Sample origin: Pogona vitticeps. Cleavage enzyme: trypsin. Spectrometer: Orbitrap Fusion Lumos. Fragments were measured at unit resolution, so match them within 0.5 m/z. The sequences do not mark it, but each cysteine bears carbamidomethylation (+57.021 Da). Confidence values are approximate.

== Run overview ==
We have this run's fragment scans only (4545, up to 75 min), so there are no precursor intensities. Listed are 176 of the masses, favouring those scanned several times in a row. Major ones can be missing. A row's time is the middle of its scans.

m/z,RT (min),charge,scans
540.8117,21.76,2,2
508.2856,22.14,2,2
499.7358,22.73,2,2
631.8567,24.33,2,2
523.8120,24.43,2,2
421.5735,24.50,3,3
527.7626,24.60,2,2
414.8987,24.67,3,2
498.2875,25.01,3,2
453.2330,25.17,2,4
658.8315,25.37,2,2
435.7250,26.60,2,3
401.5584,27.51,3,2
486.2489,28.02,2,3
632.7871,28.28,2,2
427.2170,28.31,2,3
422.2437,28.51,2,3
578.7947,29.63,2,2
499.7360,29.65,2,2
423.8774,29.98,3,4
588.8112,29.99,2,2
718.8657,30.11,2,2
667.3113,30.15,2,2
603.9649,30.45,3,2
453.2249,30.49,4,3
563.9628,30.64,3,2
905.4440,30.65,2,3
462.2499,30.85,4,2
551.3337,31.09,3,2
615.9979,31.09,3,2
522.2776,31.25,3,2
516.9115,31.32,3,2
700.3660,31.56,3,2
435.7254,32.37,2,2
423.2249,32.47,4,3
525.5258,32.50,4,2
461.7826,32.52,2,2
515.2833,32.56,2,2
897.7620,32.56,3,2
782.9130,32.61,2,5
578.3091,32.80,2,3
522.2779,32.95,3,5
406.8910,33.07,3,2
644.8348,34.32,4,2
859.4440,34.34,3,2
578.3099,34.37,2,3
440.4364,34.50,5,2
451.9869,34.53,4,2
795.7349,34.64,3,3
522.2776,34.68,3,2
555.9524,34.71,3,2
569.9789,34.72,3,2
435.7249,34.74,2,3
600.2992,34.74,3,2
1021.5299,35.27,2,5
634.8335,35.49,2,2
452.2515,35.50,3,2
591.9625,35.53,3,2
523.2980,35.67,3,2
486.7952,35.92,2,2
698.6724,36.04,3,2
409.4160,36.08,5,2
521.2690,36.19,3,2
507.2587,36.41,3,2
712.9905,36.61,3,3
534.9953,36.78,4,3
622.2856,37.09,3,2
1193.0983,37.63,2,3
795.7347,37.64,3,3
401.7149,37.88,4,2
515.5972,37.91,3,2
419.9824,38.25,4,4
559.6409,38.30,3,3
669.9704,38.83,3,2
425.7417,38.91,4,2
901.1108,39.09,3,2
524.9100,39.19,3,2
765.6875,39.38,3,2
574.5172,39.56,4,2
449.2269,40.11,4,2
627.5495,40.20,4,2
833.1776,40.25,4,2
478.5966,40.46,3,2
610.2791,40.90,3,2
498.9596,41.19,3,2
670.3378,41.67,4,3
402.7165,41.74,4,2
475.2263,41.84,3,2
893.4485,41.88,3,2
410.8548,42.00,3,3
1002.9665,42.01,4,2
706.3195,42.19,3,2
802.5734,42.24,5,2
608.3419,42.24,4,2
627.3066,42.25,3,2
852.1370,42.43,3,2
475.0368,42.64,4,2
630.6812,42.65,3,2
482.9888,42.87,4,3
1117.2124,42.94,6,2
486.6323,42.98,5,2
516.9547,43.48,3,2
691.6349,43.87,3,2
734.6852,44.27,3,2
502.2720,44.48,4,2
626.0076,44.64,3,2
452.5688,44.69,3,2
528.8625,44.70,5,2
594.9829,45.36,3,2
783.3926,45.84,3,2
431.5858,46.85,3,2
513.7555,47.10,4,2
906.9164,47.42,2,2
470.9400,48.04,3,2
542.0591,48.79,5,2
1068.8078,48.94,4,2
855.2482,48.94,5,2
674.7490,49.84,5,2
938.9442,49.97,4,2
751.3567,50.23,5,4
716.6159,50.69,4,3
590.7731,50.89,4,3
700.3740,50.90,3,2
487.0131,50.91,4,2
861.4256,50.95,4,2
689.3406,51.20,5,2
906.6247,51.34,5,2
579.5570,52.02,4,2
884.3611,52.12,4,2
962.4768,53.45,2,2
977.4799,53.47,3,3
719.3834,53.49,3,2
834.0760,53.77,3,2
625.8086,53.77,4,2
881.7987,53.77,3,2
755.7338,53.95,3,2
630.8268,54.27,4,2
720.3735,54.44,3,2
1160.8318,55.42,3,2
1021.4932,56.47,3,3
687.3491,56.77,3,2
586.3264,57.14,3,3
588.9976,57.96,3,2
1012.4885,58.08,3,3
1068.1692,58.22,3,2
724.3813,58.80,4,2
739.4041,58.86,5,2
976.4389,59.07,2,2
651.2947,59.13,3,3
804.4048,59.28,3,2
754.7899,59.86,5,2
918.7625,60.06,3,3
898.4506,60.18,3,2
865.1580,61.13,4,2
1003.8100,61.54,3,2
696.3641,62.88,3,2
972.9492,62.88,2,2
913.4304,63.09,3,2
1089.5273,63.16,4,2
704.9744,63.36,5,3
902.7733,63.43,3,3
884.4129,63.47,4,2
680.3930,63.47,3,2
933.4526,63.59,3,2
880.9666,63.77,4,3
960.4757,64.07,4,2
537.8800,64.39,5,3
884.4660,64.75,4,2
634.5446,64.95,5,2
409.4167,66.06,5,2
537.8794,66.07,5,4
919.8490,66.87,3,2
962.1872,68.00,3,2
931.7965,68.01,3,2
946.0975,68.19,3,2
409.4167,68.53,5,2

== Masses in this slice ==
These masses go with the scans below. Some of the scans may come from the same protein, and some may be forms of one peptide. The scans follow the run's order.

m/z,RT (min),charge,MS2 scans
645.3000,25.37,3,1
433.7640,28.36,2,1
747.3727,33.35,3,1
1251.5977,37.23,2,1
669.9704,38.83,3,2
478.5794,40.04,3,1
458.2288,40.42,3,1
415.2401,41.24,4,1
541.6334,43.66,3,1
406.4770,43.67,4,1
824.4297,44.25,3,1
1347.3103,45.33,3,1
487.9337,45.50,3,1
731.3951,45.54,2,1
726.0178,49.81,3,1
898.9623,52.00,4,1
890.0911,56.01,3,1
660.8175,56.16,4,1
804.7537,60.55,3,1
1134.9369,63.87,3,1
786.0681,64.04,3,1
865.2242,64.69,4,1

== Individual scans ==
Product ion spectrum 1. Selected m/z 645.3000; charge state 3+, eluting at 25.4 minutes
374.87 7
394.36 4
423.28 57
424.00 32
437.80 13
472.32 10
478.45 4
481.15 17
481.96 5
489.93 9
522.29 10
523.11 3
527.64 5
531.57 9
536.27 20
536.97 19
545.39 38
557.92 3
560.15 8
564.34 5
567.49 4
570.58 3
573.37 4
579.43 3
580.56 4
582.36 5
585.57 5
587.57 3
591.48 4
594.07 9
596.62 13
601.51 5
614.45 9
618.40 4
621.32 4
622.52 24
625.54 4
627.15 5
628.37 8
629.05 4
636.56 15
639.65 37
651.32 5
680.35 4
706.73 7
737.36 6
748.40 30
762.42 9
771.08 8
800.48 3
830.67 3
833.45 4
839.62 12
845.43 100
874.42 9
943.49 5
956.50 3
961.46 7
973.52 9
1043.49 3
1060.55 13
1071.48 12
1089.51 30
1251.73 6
Explained peaks: 564.34 (y6) | 651.32 (y7 +S) | 748.40 (y8 +P) | 845.43 (y9 +P) | 423.28 (y9^2) | 973.52 (y10 +Q) | 1060.55 (y11 +S) | 771.08 (y16^2) | 839.62 (y17^2 +H) | 560.15 (y17^3) | 522.29 (b5) | 680.35 (b7 +SA) | 737.36 (b8 +G) | 874.42 (b9 +H) | 437.80 (b9^2) | 961.46 (b10 +S) | 1089.51 (b11 +Q) | 545.39 (b11^2) | 594.07 (b12^2 +P) | 956.50 (y10-NH3) | 1043.49 (y11-NH3) | 943.49 (b10-H2O) | 472.32 (b10-H2O^2) | 1071.48 (b11-H2O) | 536.27 (b11-H2O^2) | 639.65 (parent-H2O^3) | 523.11 (b5 13C)
Putative IDs:
#1 AGQHQSAGHSQPPSSSGSAR (99%)
Protein: 5'-nucleotidase domain-containing protein 2 (NT5DC2, A0ABM5FKD5)

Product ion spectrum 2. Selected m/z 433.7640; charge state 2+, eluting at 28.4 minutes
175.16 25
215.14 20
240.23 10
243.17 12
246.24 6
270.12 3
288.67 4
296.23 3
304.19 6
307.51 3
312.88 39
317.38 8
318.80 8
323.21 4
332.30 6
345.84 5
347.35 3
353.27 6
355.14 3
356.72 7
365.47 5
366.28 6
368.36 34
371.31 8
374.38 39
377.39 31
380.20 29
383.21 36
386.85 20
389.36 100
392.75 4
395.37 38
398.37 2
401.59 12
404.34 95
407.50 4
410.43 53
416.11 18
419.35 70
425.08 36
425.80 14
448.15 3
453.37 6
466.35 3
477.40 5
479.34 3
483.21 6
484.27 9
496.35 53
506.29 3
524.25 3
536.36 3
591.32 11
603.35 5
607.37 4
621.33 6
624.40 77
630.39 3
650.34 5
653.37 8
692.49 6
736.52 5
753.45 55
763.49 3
Explained peaks: 175.16 (y1 +R) | 246.24 (y2 +A) | 374.38 (y3 +K) | 624.40 (y5 +HL) | 312.88 (y5^2) | 753.45 (y6 +E) | 377.39 (y6^2) | 243.17 (b2 +LE) | 380.20 (b3 +H) | 621.33 (b5 +LK) | 692.49 (b6 +A) | 607.37 (y5-NH3) | 736.52 (y6-NH3) | 603.35 (b5-H2O) | 215.14 (a2) | 425.08 (parent-H2O^2)
Putative IDs:
#1 LEHLKAR (75%)
Protein: Uncharacterized protein (LOC110090488, A0A6J0VA98), if the peptide is right

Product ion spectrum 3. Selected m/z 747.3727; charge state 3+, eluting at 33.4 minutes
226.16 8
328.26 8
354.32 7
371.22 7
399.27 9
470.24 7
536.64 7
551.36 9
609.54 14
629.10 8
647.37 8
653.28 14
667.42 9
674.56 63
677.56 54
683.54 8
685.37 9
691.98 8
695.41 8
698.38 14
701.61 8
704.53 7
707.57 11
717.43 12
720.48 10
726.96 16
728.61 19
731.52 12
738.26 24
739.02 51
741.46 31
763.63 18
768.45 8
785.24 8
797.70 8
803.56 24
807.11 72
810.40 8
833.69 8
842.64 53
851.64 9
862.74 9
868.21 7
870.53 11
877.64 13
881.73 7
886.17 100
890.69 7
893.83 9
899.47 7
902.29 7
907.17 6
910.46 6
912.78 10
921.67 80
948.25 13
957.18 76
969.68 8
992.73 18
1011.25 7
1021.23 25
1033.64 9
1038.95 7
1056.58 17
Explained peaks: 803.56 (y7) | 629.10 (y12^2) | 677.56 (y13^2 +P) | 763.63 (y15^2 +AT) | 807.11 (y16^2 +S) | 842.64 (y17^2 +A) | 886.17 (y18^2 +S) | 921.67 (y19^2 +A) | 957.18 (y20^2 +A) | 992.73 (y21^2 +A) | 1021.23 (y22^2 +G) | 1056.58 (y23^2 +A) | 328.26 (b5) | 399.27 (b6 +A) | 470.24 (b7 +A) | 1033.64 (b24^2) | 768.45 (b11-H2O) | 810.40 (b20-H2O^2) | 371.22 (a6) | 741.46 (parent-H2O^3)
Putative IDs:
#1 GAAGAAASASATPPSPGDAEGKRSR (99%)
Protein: LanC-like protein 2 (LANCL2, A0A6J0U2G4)

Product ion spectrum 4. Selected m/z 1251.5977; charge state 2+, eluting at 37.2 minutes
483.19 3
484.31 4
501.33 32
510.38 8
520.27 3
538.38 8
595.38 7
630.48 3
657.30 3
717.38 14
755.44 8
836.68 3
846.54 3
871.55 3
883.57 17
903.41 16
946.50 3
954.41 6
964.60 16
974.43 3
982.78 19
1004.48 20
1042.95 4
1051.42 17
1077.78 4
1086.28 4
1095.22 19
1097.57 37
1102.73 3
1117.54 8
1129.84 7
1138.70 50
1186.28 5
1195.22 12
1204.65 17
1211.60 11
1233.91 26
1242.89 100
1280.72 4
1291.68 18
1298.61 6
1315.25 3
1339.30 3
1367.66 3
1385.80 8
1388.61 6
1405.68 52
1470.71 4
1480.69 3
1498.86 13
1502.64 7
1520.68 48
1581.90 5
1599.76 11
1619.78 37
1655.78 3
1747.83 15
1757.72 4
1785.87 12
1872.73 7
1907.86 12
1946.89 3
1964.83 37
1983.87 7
Explained peaks: 501.33 (y4) | 630.48 (y5 +E) | 717.38 (y6 +S) | 846.54 (y7 +E) | 903.41 (y8 +G) | 1004.48 (y9 +T) | 1117.54 (y10 +L) | 1204.65 (y11 +S) | 1291.68 (y12 +S) | 1405.68 (y13 +N) | 1520.68 (y14 +D) | 1619.78 (y15 +V) | 1747.83 (y16 +K) | 1907.86 (y17 +C) | 1964.83 (y18 +G) | 1051.42 (y19^2 +H) | 1095.22 (y20^2 +S) | 1138.70 (y21^2 +S) | 1195.22 (y22^2 +I) | 538.38 (b5) | 595.38 (b6 +G) | 755.44 (b7 +C) | 883.57 (b8 +K) | 1097.57 (b10 +VD) | 1211.60 (b11 +N) | 1298.61 (b12 +S) | 1385.80 (b13 +S) | 1498.86 (b14 +L) | 1599.76 (b15 +T) | 1785.87 (b17 +GE) | 483.19 (y4-H2O) | 484.31 (y4-NH3) | 1388.61 (y13-NH3) | 1502.64 (y14-H2O) | 1946.89 (y18-H2O) | 520.27 (b5-H2O) | 964.60 (b9-H2O) | 1280.72 (b12-H2O) | 1367.66 (b13-H2O) | 1480.69 (b14-H2O) | 1581.90 (b15-H2O) | 1983.87 (b19-H2O) | 510.38 (a5) | 1470.71 (a14) | 1242.89 (parent-H2O^2)
Putative IDs:
#1 IISSHGCKVDNSSLTGESEPQTR (99%)
Protein: Sodium/potassium-transporting ATPase subunit alpha (LOC110081459, A0ABM5F4D5)

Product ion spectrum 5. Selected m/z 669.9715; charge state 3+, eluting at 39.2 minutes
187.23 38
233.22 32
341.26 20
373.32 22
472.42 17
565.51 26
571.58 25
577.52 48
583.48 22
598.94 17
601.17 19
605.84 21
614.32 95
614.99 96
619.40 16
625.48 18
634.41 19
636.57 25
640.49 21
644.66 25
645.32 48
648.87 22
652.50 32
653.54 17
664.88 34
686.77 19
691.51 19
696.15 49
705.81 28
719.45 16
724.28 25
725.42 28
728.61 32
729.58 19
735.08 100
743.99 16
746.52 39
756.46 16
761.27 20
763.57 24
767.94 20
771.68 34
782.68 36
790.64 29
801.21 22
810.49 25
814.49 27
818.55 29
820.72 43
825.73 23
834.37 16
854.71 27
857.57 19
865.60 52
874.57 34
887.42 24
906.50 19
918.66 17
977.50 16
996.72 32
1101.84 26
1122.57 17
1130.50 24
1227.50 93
Explained peaks: 472.42 (y3 +HCR) | 601.17 (y4 +E) | 887.42 (y7 +SQA) | 1130.50 (y10 +GGE) | 1227.50 (y11 +P) | 614.32 (y11^2) | 696.15 (y12^2 +Y) | 746.52 (y13^2 +T) | 810.49 (y14^2 +Q) | 874.57 (y15^2 +Q) | 233.22 (a2)
Putative IDs:
#1 FIQQTYPGGESQAEHCR (99%)
Protein: Programmed cell death 6-interacting protein isoform X1 (PDCD6IP, A0ABM5GQJ2)

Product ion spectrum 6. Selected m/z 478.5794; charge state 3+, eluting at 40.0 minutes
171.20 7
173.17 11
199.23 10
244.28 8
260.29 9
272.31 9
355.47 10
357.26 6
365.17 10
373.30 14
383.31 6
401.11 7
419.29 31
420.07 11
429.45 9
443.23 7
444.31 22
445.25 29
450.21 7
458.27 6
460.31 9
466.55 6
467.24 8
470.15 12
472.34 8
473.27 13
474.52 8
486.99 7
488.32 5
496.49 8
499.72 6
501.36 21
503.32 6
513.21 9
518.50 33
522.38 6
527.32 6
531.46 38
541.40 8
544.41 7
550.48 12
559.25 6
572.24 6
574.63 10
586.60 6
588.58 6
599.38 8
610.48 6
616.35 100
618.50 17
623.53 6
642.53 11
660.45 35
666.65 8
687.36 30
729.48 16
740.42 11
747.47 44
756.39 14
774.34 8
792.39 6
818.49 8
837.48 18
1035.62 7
Explained peaks: 260.29 (y2 +LK) | 373.30 (y3 +L) | 660.45 (y6 +ESA) | 747.47 (y7 +S) | 818.49 (y8 +A) | 467.24 (y9^2 +D) | 272.31 (b2 +RD) | 501.36 (b5 +TAG) | 616.35 (b6 +D) | 687.36 (b7 +A) | 774.34 (b8 +S) | 642.53 (y6-H2O) | 729.48 (y7-H2O) | 458.27 (y9-H2O^2) | 599.38 (b6-NH3) | 756.39 (b8-H2O) | 443.23 (b9-H2O^2) | 244.28 (a2) | 444.31 (b4 or y4)
Putative IDs:
#1 RDTAGDASESALLK (99%)
Protein: Sodium/potassium-transporting ATPase subunit alpha (LOC110081459, A0ABM5F4D5)

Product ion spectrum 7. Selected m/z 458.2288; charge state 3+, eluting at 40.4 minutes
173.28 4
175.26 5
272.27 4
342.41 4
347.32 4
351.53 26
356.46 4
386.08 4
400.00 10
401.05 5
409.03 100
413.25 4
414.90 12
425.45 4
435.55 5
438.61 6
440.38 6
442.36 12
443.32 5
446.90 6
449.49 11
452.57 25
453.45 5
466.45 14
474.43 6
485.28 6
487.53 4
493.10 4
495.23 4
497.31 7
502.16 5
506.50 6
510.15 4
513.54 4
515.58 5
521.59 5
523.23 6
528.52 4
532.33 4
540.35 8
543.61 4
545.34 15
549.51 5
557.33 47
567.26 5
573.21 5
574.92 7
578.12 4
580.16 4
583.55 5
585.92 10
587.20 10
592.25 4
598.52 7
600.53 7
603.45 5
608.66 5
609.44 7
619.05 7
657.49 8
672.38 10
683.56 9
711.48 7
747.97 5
Explained peaks: 175.26 (y1 +R) | 545.34 (y4 +PSW) | 351.53 (y5^2 +R) | 409.03 (y6^2 +D) | 466.45 (y7^2 +D) | 442.36 (b4) | 557.33 (b5 +D) | 672.38 (b6 +D) | 414.90 (b7^2 +R) | 400.00 (y6-H2O^2) | 452.57 (parent-H2O^3) | 443.32 (b4 13C)
Putative IDs:
#1 RGLDDDRPSWR (99%)
Protein: Eukaryotic translation initiation factor 3 subunit A (EIF3A, A0ABM5G1Q7)

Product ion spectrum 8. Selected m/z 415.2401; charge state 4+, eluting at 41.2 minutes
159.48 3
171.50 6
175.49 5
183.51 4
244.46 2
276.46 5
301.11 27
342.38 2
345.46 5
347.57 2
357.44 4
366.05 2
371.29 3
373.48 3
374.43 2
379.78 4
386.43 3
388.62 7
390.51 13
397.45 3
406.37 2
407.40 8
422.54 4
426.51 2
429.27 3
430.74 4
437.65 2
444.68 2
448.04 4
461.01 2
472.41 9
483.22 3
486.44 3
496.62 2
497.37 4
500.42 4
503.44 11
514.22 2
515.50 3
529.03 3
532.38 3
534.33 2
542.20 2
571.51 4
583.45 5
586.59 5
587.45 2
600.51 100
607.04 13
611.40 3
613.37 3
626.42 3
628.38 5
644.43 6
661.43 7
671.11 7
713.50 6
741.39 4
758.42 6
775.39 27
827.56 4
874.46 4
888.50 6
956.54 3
Explained peaks: 390.51 (y3 +SKR) | 503.44 (y4 +I) | 600.51 (y5 +P) | 301.11 (y5^2) | 713.50 (y6 +I) | 827.56 (y7 +N) | 956.54 (y8 +E) | 571.51 (y10^2 +GQ) | 607.04 (y11^2 +A) | 671.11 (y12^2 +K) | 407.40 (b8-H2O^2)
Putative IDs:
#1 AVFKAGQENIPISKR (99%)
Protein: Sodium/potassium-transporting ATPase subunit alpha (LOC110081459, A0ABM5F4D5)

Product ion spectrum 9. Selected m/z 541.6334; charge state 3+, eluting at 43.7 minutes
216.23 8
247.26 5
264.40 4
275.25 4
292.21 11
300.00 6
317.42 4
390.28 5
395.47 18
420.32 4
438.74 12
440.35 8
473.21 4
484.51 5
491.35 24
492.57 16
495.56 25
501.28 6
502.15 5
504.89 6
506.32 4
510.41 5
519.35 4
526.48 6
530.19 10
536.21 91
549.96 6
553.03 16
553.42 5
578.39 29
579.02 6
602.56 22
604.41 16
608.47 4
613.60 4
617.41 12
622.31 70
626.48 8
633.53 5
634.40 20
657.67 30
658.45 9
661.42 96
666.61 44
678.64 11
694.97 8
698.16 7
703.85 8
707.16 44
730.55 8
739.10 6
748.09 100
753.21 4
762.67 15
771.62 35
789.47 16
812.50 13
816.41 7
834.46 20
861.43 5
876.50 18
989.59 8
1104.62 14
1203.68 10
Explained peaks: 390.28 (y3 +NTR) | 604.41 (y5 +LT) | 661.42 (y6 +G) | 789.47 (y7 +K) | 395.47 (y7^2) | 876.50 (y8 +S) | 438.74 (y8^2) | 989.59 (y9 +L) | 495.56 (y9^2) | 1104.62 (y10 +D) | 553.03 (y10^2) | 1203.68 (y11 +V) | 602.56 (y11^2) | 666.61 (y12^2 +Q) | 748.09 (y13^2 +Y) | 292.21 (b2 +KY) | 420.32 (b3 +Q) | 519.35 (b4 +V) | 634.40 (b5 +D) | 834.46 (b7 +LS) | 510.41 (b9^2 +KG) | 275.25 (b2-NH3) | 608.47 (b11-H2O^2) | 491.35 (y4 or a4) | 617.41 (b11^2 or b5-NH3)
Putative IDs:
#1 KYQVDLSKGLTNTR (99%)
Protein: Sodium/potassium-transporting ATPase subunit alpha (LOC110081459, A0ABM5F4D5)

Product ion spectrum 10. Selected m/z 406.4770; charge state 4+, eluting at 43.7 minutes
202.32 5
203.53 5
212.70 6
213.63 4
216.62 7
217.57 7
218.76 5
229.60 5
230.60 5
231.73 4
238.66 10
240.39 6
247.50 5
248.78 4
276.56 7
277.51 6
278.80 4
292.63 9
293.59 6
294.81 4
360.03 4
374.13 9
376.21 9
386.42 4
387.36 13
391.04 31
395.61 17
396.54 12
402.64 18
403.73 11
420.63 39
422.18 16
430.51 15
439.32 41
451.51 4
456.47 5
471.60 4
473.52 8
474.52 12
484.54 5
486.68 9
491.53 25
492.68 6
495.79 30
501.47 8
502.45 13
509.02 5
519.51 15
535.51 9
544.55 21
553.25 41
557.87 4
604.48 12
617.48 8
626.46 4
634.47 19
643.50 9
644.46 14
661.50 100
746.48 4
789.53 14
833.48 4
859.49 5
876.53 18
Same neutral mass as scan 9, in a different charge state and at about the same time. The peaks in common include scan 9's b5, y5, y6, y7, y7^2, y8, y9^2 and y10^2.
Explained peaks: 491.53 (y4) | 604.48 (y5 +L) | 661.50 (y6 +G) | 789.53 (y7 +K) | 395.61 (y7^2) | 876.53 (y8 +S) | 495.79 (y9^2 +L) | 553.25 (y10^2 +D) | 420.63 (b3 +KYQ) | 519.51 (b4 +V) | 634.47 (b5 +D) | 643.50 (y6-H2O) | 644.46 (y6-NH3) | 501.47 (b4-H2O or b9-H2O^2) | 492.68 (y4 13C)
Putative IDs:
#1 KYQVDLSKGLTNTR (99%)
Protein: Sodium/potassium-transporting ATPase subunit alpha (LOC110081459, A0ABM5F4D5)

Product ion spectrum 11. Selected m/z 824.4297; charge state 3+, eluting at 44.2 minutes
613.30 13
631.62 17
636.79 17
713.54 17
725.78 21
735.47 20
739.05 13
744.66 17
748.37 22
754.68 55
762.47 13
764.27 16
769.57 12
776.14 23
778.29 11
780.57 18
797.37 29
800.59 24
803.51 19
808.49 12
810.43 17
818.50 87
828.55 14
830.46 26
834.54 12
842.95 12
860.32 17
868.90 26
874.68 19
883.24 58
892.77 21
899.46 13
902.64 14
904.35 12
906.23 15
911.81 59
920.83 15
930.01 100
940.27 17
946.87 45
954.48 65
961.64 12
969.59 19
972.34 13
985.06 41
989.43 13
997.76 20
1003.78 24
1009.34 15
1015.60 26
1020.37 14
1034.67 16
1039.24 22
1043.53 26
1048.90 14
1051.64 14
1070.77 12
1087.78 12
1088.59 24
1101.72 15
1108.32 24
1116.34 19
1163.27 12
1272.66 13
Explained peaks: 818.50 (y8) | 930.01 (y18^2) | 1108.32 (y21^2 +ENI) | 613.30 (b6) | 1043.53 (y20^2 or y11-H2O) | 1163.27 (b23^2 or y22-H2O^2)
Putative IDs:
#1 AGQENIPISKRDTAGDASESALLK (90%)
Protein: Sodium/potassium-transporting ATPase subunit alpha (LOC110081459, A0ABM5F4D5)

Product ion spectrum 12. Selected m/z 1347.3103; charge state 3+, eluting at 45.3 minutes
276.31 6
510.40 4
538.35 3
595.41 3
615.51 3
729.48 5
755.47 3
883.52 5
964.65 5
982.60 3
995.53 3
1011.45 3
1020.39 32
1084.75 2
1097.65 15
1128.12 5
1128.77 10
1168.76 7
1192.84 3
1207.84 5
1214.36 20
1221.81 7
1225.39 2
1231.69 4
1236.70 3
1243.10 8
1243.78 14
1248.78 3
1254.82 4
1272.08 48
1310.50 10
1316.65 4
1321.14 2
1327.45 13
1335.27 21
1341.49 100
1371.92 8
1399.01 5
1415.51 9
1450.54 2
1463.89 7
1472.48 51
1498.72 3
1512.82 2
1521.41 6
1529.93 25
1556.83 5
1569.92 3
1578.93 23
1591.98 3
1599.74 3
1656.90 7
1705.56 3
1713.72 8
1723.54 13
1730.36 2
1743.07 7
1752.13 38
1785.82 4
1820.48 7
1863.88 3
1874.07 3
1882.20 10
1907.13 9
Relative to scan 4, this peptide measures about 1537.73 Da heavier. The peaks in common include that scan's b5, b6, b7, b8, b10, b14, b15 and b17. Moved by the same mass, divided by the ion's charge: that scan's y19^2 to 1820.48 (y32^2 here), y20^2 to 1863.88 (y33^2 here), y21^2 to 1907.13 (y34^2 here).
Explained peaks: 276.31 (y2 +TR) | 615.51 (y5 +PLE) | 729.48 (y6 +N) | 995.53 (y8 +HE) | 1243.78 (y10 +FT) | 1556.83 (y13 +SPE) | 1084.75 (y18^2) | 1128.12 (y19^2 +S) | 1192.84 (y20^2 +E) | 1371.92 (y24^2) | 1415.51 (y25^2 +S) | 1472.48 (y26^2 +N) | 1529.93 (y27^2 +D) | 1723.54 (y30^2 +CKV) | 1752.13 (y31^2 +G) | 1820.48 (y32^2 +H) | 1214.36 (y32^3) | 1863.88 (y33^2 +S) | 1907.13 (y34^2 +S) | 538.35 (b5) | 595.41 (b6 +G) | 755.47 (b7 +C) | 883.52 (b8 +K) | 982.60 (b9 +V) | 1097.65 (b10 +D) | 1498.72 (b14) | 1599.74 (b15 +T) | 1656.90 (b16 +G) | 1785.82 (b17 +E) | 1591.98 (b29^2) | 1713.72 (b31^2 +EN) | 1743.07 (y31-H2O^2) | 964.65 (b9-H2O) | 1874.07 (b34-H2O^2) | 510.40 (a5) | 1020.39 (y27^3 or y17^2) | 1272.08 (y22^2 or y34^3) | 1341.49 (parent-H2O^3)
Putative IDs:
#1 IISSHGCKVDNSSLTGESEPQTRSPEFTHENPLETR (99%)
Protein: Sodium/potassium-transporting ATPase subunit alpha (LOC110081459, A0ABM5F4D5)

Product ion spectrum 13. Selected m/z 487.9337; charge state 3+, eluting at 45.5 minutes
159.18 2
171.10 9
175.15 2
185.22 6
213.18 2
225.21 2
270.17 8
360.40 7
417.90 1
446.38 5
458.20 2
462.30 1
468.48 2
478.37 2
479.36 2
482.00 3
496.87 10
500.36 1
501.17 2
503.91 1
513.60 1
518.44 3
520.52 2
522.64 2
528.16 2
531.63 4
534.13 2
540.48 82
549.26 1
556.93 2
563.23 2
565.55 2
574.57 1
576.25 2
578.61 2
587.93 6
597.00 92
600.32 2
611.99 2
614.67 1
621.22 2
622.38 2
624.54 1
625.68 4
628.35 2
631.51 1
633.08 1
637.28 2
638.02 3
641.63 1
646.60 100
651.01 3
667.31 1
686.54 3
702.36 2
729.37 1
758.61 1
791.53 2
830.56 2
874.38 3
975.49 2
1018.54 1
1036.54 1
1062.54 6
Explained peaks: 563.23 (y5) | 446.38 (y8^2 +GDR) | 496.87 (y9^2 +T) | 540.48 (y10^2 +S) | 597.00 (y11^2 +I) | 646.60 (y12^2 +V) | 171.10 (b2 +GI) | 270.17 (b3 +V) | 874.38 (y8-NH3) | 975.49 (y9-NH3) | 1062.54 (y10-NH3) | 587.93 (y11-H2O^2) | 482.00 (parent-H2O^3)
Putative IDs:
#1 GIVISTGDRTVMGR (99%)
Protein: Sodium/potassium-transporting ATPase subunit alpha (LOC110081459, A0ABM5F4D5)

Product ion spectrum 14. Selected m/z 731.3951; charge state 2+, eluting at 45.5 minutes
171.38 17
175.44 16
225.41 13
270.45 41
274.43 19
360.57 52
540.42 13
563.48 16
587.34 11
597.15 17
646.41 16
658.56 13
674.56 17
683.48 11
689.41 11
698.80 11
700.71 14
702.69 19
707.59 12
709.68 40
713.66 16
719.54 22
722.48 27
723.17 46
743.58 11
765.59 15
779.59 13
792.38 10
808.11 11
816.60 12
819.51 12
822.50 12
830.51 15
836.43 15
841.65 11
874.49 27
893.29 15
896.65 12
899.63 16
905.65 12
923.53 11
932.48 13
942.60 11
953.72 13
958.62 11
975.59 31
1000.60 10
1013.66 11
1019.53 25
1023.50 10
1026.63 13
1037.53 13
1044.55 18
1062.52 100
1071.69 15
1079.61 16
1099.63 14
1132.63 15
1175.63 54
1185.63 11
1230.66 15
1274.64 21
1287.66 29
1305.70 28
Same neutral mass as scan 13, at another charge and at about the same time. Recurring here: scan 13's b2, b3, y5, y10^2 and y11^2.
Explained peaks: 175.44 (y1 +R) | 563.48 (y5) | 719.54 (y6 +R) | 1079.61 (y10) | 540.42 (y10^2) | 597.15 (y11^2 +I) | 171.38 (b2 +GI) | 270.45 (b3 +V) | 743.58 (b8) | 899.63 (b9 +R) | 1000.60 (b10 +T) | 1099.63 (b11 +V) | 1230.66 (b12 +M) | 1287.66 (b13 +G) | 816.60 (y7-H2O) | 975.59 (y9-NH3) | 722.48 (parent-H2O^2)
Putative IDs:
#1 GIVISTGDRTVMGR (99%)
Protein: Sodium/potassium-transporting ATPase subunit alpha (LOC110081459, A0ABM5F4D5)

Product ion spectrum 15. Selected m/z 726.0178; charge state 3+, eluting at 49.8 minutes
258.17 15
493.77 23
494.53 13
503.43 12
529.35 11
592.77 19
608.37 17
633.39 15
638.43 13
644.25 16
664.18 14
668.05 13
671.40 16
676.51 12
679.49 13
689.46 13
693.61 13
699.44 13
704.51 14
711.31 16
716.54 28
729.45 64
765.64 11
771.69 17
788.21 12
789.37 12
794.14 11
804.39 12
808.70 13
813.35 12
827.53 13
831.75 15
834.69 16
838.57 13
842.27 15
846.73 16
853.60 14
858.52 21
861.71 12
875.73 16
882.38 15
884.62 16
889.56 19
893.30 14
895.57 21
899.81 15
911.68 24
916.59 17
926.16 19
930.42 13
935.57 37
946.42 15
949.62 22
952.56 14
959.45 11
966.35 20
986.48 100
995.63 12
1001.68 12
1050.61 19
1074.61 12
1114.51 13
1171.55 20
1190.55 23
Explained peaks: 729.45 (y6) | 889.56 (y7 +C) | 986.48 (y8 +P) | 493.77 (y8^2) | 529.35 (y9^2 +A) | 1114.51 (y10 +G) | 1171.55 (y11 +G) | 633.39 (b5) | 858.52 (b7 +PQ) | 1190.55 (b11) | 1001.68 (b18^2) | 503.43 (b8^2 or y4)
Putative IDs:
#1 MIKMEPQFGGAPCPETVQR (99%)
Protein: Spondin-1 (SPON1, A0A6J0TWF2)

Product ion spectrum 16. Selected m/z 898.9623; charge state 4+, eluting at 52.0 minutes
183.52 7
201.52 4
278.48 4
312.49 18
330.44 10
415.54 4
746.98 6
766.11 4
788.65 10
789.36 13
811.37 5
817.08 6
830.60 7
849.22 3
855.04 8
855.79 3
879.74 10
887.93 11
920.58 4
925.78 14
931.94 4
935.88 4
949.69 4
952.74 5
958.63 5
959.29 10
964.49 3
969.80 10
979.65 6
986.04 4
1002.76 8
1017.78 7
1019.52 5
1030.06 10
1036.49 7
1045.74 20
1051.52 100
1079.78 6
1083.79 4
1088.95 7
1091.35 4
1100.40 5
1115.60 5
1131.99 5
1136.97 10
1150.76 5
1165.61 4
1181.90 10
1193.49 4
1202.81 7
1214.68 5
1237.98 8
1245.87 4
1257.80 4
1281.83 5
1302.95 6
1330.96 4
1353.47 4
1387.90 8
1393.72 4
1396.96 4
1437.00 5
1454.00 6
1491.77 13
Explained peaks: 1150.76 (y10) | 1491.77 (y13 +PED) | 879.74 (y15^2 +HE) | 979.65 (y17^2 +SI) | 1181.90 (y20^2 +YQL) | 1245.87 (y21^2 +K) | 1302.95 (y22^2 +N) | 1353.47 (y23^2 +T) | 1454.00 (y25^2 +NS) | 969.80 (y25^3) | 330.44 (b3 +VTE) | 1051.52 (b18^2) | 1387.90 (y24-H2O^2) | 1214.68 (b11-NH3)
Putative IDs:
#1 VTEIPFNSTNKYQLSIHEPEDRPNGHVLVMK (99%)
Protein: Sodium/potassium-transporting ATPase subunit alpha (LOC110081459, A0ABM5F4D5)

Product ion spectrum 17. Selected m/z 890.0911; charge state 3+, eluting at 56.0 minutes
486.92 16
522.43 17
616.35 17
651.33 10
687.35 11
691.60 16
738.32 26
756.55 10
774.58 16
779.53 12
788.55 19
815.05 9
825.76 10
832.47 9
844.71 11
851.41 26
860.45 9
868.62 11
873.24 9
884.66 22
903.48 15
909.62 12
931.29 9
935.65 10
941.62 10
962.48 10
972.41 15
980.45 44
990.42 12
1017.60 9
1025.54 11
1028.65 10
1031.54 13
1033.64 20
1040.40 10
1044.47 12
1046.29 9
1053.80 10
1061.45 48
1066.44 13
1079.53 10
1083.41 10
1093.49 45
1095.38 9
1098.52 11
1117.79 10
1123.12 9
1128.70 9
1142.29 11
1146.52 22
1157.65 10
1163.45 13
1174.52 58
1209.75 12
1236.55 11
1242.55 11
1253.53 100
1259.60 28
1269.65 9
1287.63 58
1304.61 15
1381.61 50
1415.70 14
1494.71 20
Compared with scan 6, this peptide measures about 1234.54 Da heavier. Shared peaks include that scan's b6 and b7. Moved by the same mass: that scan's y2 to 1494.71 (y12 here).
Explained peaks: 651.33 (y5) | 738.32 (y6 +S) | 851.41 (y7 +L) | 980.45 (y8 +E) | 1093.49 (y9 +I) | 1253.53 (y10 +C) | 1381.61 (y11 +K) | 1494.71 (y12 +L) | 616.35 (b6) | 687.35 (b7 +A) | 903.48 (b9 +SE) | 990.42 (b10 +S) | 1061.45 (b11 +A) | 1174.52 (b12 +L) | 1287.63 (b13 +L) | 1415.70 (b14 +K) | 788.55 (b15^2 +C) | 909.62 (b17^2 +IE) | 1236.55 (y10-NH3) | 972.41 (b10-H2O) | 1044.47 (b11-NH3) | 1269.65 (b13-H2O) | 779.53 (b15-H2O^2)
Putative IDs:
#1 RDTAGDASESALLKCIELSCGCVR (99%)
Protein: Sodium/potassium-transporting ATPase subunit alpha (LOC110081459, A0ABM5F4D5)

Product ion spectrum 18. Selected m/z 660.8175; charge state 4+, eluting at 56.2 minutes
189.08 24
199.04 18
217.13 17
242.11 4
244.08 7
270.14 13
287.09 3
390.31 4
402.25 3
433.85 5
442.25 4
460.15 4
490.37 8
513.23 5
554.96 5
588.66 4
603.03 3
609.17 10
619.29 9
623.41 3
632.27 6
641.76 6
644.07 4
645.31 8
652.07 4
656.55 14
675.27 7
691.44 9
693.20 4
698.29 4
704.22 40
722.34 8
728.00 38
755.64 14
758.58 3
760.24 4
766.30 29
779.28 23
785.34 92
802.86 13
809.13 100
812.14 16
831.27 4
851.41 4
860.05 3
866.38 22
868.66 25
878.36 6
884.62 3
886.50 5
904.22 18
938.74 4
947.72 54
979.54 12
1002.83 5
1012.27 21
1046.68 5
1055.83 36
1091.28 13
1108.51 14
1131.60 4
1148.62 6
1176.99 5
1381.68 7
Explained peaks: 402.25 (y3 +VRK) | 619.29 (y5 +GC) | 779.28 (y6 +C) | 390.31 (y6^2) | 866.38 (y7 +S) | 433.85 (y7^2) | 979.54 (y8 +L) | 490.37 (y8^2) | 1108.51 (y9 +E) | 1381.68 (y11 +CI) | 691.44 (y11^2) | 755.64 (y12^2 +K) | 812.14 (y13^2 +L) | 868.66 (y14^2 +L) | 904.22 (y15^2 +A) | 947.72 (y16^2 +S) | 1012.27 (y17^2 +E) | 1055.83 (y18^2 +S) | 704.22 (y18^3) | 1091.28 (y19^2 +A) | 728.00 (y19^3) | 1148.62 (y20^2 +D) | 766.30 (y20^3) | 1176.99 (y21^2 +G) | 785.34 (y21^3) | 809.13 (y22^3 +A) | 217.13 (b2 +DT) | 460.15 (b5 +AGD) | 1131.60 (b12) | 1046.68 (y18-H2O^2) | 199.04 (b2-H2O) | 270.14 (b3-H2O) | 513.23 (b6-H2O) | 189.08 (a2) | 802.86 (y13-H2O^2 or y22-H2O^3) | 656.55 (parent-H2O^4)
Putative IDs:
#1 DTAGDASESALLKCIELSCGCVRK (99%)
Protein: Sodium/potassium-transporting ATPase subunit alpha (LOC110081459, A0ABM5F4D5)

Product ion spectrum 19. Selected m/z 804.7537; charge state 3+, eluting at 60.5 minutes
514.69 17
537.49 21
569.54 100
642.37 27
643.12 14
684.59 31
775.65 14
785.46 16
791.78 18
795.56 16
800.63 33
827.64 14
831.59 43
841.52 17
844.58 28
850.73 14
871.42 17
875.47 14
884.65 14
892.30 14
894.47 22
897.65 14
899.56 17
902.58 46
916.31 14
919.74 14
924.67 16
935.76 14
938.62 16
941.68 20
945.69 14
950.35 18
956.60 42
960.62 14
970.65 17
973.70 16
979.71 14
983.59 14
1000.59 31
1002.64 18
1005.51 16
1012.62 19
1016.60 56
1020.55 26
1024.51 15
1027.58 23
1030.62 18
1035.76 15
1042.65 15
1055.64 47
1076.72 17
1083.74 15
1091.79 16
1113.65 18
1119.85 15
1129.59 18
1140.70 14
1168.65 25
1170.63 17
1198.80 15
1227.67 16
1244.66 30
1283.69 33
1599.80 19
Explained peaks: none made
Putative IDs: unassigned

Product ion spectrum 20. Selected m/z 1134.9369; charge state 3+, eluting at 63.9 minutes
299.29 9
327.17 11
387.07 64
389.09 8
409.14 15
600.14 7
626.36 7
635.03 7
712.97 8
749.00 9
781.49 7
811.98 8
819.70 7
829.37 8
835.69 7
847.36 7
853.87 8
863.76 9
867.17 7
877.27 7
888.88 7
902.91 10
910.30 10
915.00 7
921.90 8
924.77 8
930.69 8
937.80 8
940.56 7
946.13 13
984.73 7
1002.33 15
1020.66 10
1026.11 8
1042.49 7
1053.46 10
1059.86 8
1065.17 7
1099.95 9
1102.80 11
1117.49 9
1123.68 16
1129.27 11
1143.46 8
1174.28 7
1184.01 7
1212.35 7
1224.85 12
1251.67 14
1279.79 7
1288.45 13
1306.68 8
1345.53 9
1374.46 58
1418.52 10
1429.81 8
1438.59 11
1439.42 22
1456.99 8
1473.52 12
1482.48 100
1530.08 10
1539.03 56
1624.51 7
Explained peaks: 1251.67 (y11) | 626.36 (y11^2) | 910.30 (y16^2) | 1002.33 (y18^2 +IA) | 1059.86 (y19^2 +D) | 1288.45 (y23^2) | 1374.46 (y25^2 +GN) | 1438.59 (y26^2 +E) | 1482.48 (y27^2 +S) | 1539.03 (y28^2 +I) | 327.17 (b4) | 1279.79 (y23-H2O^2) | 1429.81 (y26-H2O^2) | 1473.52 (y27-H2O^2) | 1530.08 (y28-H2O^2) | 299.29 (a4) | 1345.53 (b26^2 or y24^2) | 1129.27 (parent-H2O^3)
Putative IDs:
#1 GVGIISEGNETVEDIAARLNIPVNQVNPREAK (90%)
Protein: Sodium/potassium-transporting ATPase subunit alpha (LOC110081459, A0ABM5F4D5)

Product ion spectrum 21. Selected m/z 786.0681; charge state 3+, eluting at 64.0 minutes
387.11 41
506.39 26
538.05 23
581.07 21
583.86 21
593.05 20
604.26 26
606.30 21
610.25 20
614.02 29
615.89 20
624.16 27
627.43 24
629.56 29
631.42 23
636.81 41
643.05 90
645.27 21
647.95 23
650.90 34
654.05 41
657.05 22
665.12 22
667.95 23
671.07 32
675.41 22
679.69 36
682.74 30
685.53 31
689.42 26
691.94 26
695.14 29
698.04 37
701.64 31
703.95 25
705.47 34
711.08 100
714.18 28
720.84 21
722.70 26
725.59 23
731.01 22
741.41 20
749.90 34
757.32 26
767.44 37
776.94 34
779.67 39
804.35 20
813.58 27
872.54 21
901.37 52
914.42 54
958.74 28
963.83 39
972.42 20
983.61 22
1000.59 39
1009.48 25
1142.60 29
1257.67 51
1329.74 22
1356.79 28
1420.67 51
Explained peaks: 813.58 (y6) | 914.42 (y7 +T) | 1142.60 (y9 +DL) | 1257.67 (y10 +D) | 629.56 (y10^2) | 1356.79 (y11 +V) | 604.26 (y15^3) | 757.32 (y20^3) | 675.41 (b7) | 901.37 (b9 +LL) | 1000.59 (b10 +V) | 1329.74 (b13 +VDD) | 1009.48 (y8-H2O)
Putative IDs:
#1 SGGDETKLLVVDDLTDEFFKK (90%)
Protein: Na(+)/H(+) exchange regulatory cofactor NHE-RF (NHERF1, A0A6J0UPH4)

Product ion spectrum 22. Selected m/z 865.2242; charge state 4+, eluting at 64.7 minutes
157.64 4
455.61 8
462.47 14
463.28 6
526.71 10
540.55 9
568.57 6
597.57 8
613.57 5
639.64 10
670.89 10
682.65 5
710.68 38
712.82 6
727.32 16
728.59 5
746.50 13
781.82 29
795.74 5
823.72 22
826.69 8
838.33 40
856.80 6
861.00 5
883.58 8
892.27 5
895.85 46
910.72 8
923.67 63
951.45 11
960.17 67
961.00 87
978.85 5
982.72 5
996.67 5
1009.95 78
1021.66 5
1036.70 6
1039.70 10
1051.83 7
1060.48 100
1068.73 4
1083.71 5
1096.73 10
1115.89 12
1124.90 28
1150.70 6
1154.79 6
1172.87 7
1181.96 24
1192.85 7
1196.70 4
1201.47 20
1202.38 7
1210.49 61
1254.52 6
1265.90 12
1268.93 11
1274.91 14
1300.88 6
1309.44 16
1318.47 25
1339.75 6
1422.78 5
Explained peaks: 613.57 (y5) | 727.32 (y6 +N) | 826.69 (y7 +V) | 923.67 (y8 +P) | 462.47 (y8^2) | 1036.70 (y9 +I) | 1150.70 (y10 +N) | 781.82 (y14^2) | 838.33 (y15^2 +I) | 895.85 (y16^2 +D) | 960.17 (y17^2 +E) | 1009.95 (y18^2 +V) | 1060.48 (y19^2 +T) | 1124.90 (y20^2 +E) | 1181.96 (y21^2 +N) | 1210.49 (y22^2 +G) | 1274.91 (y23^2 +E) | 1318.47 (y24^2 +S) | 540.55 (b6) | 597.57 (b7 +G) | 710.68 (b8 +I) | 823.72 (b9 +I) | 910.72 (b10 +S) | 1039.70 (b11 +E) | 1096.73 (b12 +G) | 1339.75 (b14 +NE) | 1154.79 (b23^2) | 951.45 (y17-H2O^2) | 1115.89 (y20-H2O^2) | 1172.87 (y21-H2O^2) | 1201.47 (y22-H2O^2) | 1265.90 (y23-H2O^2) | 1309.44 (y24-H2O^2) | 1021.66 (b11-H2O) | 1192.85 (b13-H2O) | 883.58 (b18-H2O^2) | 682.65 (a8) | 795.74 (a9) | 861.00 (parent-H2O^4)
Putative IDs:
#1 AIAKGVGIISEGNETVEDIAARLNIPVNQVNPR (99%)
Protein: Sodium/potassium-transporting ATPase subunit alpha (LOC110081459, A0ABM5F4D5)

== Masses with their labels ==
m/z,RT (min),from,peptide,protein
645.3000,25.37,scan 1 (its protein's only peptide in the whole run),AGQHQSAGHSQPPSSSGSAR,NT5DC2 (rests on one peptide)
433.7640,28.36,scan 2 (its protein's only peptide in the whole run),LEHLKAR (uncertain),"Uncharacterized protein (A0A6J0VA98), if the peptide is right (rests on one peptide)"
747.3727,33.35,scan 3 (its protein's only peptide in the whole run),GAAGAAASASATPPSPGDAEGKRSR,LANCL2 (rests on one peptide)
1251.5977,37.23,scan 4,IISSHGCKVDNSSLTGESEPQTR,Sodium/potassium-transporting ATPase subunit alpha (A0ABM5F4D5)
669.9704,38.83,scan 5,FIQQTYPGGESQAEHCR,PDCD6IP
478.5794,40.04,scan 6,RDTAGDASESALLK,Sodium/potassium-transporting ATPase subunit alpha (A0ABM5F4D5)
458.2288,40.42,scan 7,RGLDDDRPSWR,EIF3A
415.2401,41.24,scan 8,AVFKAGQENIPISKR,Sodium/potassium-transporting ATPase subunit alpha (A0ABM5F4D5)
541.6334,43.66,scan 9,KYQVDLSKGLTNTR,Sodium/potassium-transporting ATPase subunit alpha (A0ABM5F4D5)
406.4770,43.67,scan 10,KYQVDLSKGLTNTR,Sodium/potassium-transporting ATPase subunit alpha (A0ABM5F4D5)
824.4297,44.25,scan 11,AGQENIPISKRDTAGDASESALLK,Sodium/potassium-transporting ATPase subunit alpha (A0ABM5F4D5)
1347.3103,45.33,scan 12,IISSHGCKVDNSSLTGESEPQTRSPEFTHENPLETR,Sodium/potassium-transporting ATPase subunit alpha (A0ABM5F4D5)
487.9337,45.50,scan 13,GIVISTGDRTVMGR,Sodium/potassium-transporting ATPase subunit alpha (A0ABM5F4D5)
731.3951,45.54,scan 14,GIVISTGDRTVMGR,Sodium/potassium-transporting ATPase subunit alpha (A0ABM5F4D5)
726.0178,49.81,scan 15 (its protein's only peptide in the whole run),MIKMEPQFGGAPCPETVQR,SPON1 (rests on one peptide)
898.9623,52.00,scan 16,VTEIPFNSTNKYQLSIHEPEDRPNGHVLVMK,Sodium/potassium-transporting ATPase subunit alpha (A0ABM5F4D5)
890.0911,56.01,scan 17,RDTAGDASESALLKCIELSCGCVR,Sodium/potassium-transporting ATPase subunit alpha (A0ABM5F4D5)
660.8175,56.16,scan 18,DTAGDASESALLKCIELSCGCVRK,Sodium/potassium-transporting ATPase subunit alpha (A0ABM5F4D5)
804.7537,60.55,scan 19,unassigned,-
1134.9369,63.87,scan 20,GVGIISEGNETVEDIAARLNIPVNQVNPREAK,Sodium/potassium-transporting ATPase subunit alpha (A0ABM5F4D5)
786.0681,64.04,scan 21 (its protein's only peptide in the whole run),SGGDETKLLVVDDLTDEFFKK,NHERF1 (rests on one peptide)
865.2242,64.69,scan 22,AIAKGVGIISEGNETVEDIAARLNIPVNQVNPR,Sodium/potassium-transporting ATPase subunit alpha (A0ABM5F4D5)

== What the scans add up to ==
- Scans 4, 6, 8, 9, 10, 11, 12, 13, 14, 16, 17, 18, 20 and 22: 12 peptides of Sodium/potassium-transporting ATPase subunit alpha (LOC110081459, A0ABM5F4D5). These scans cover residues 59-72, 210-245, 261-274, 436-474, 482-512 and 630-665 of its 1027 residues.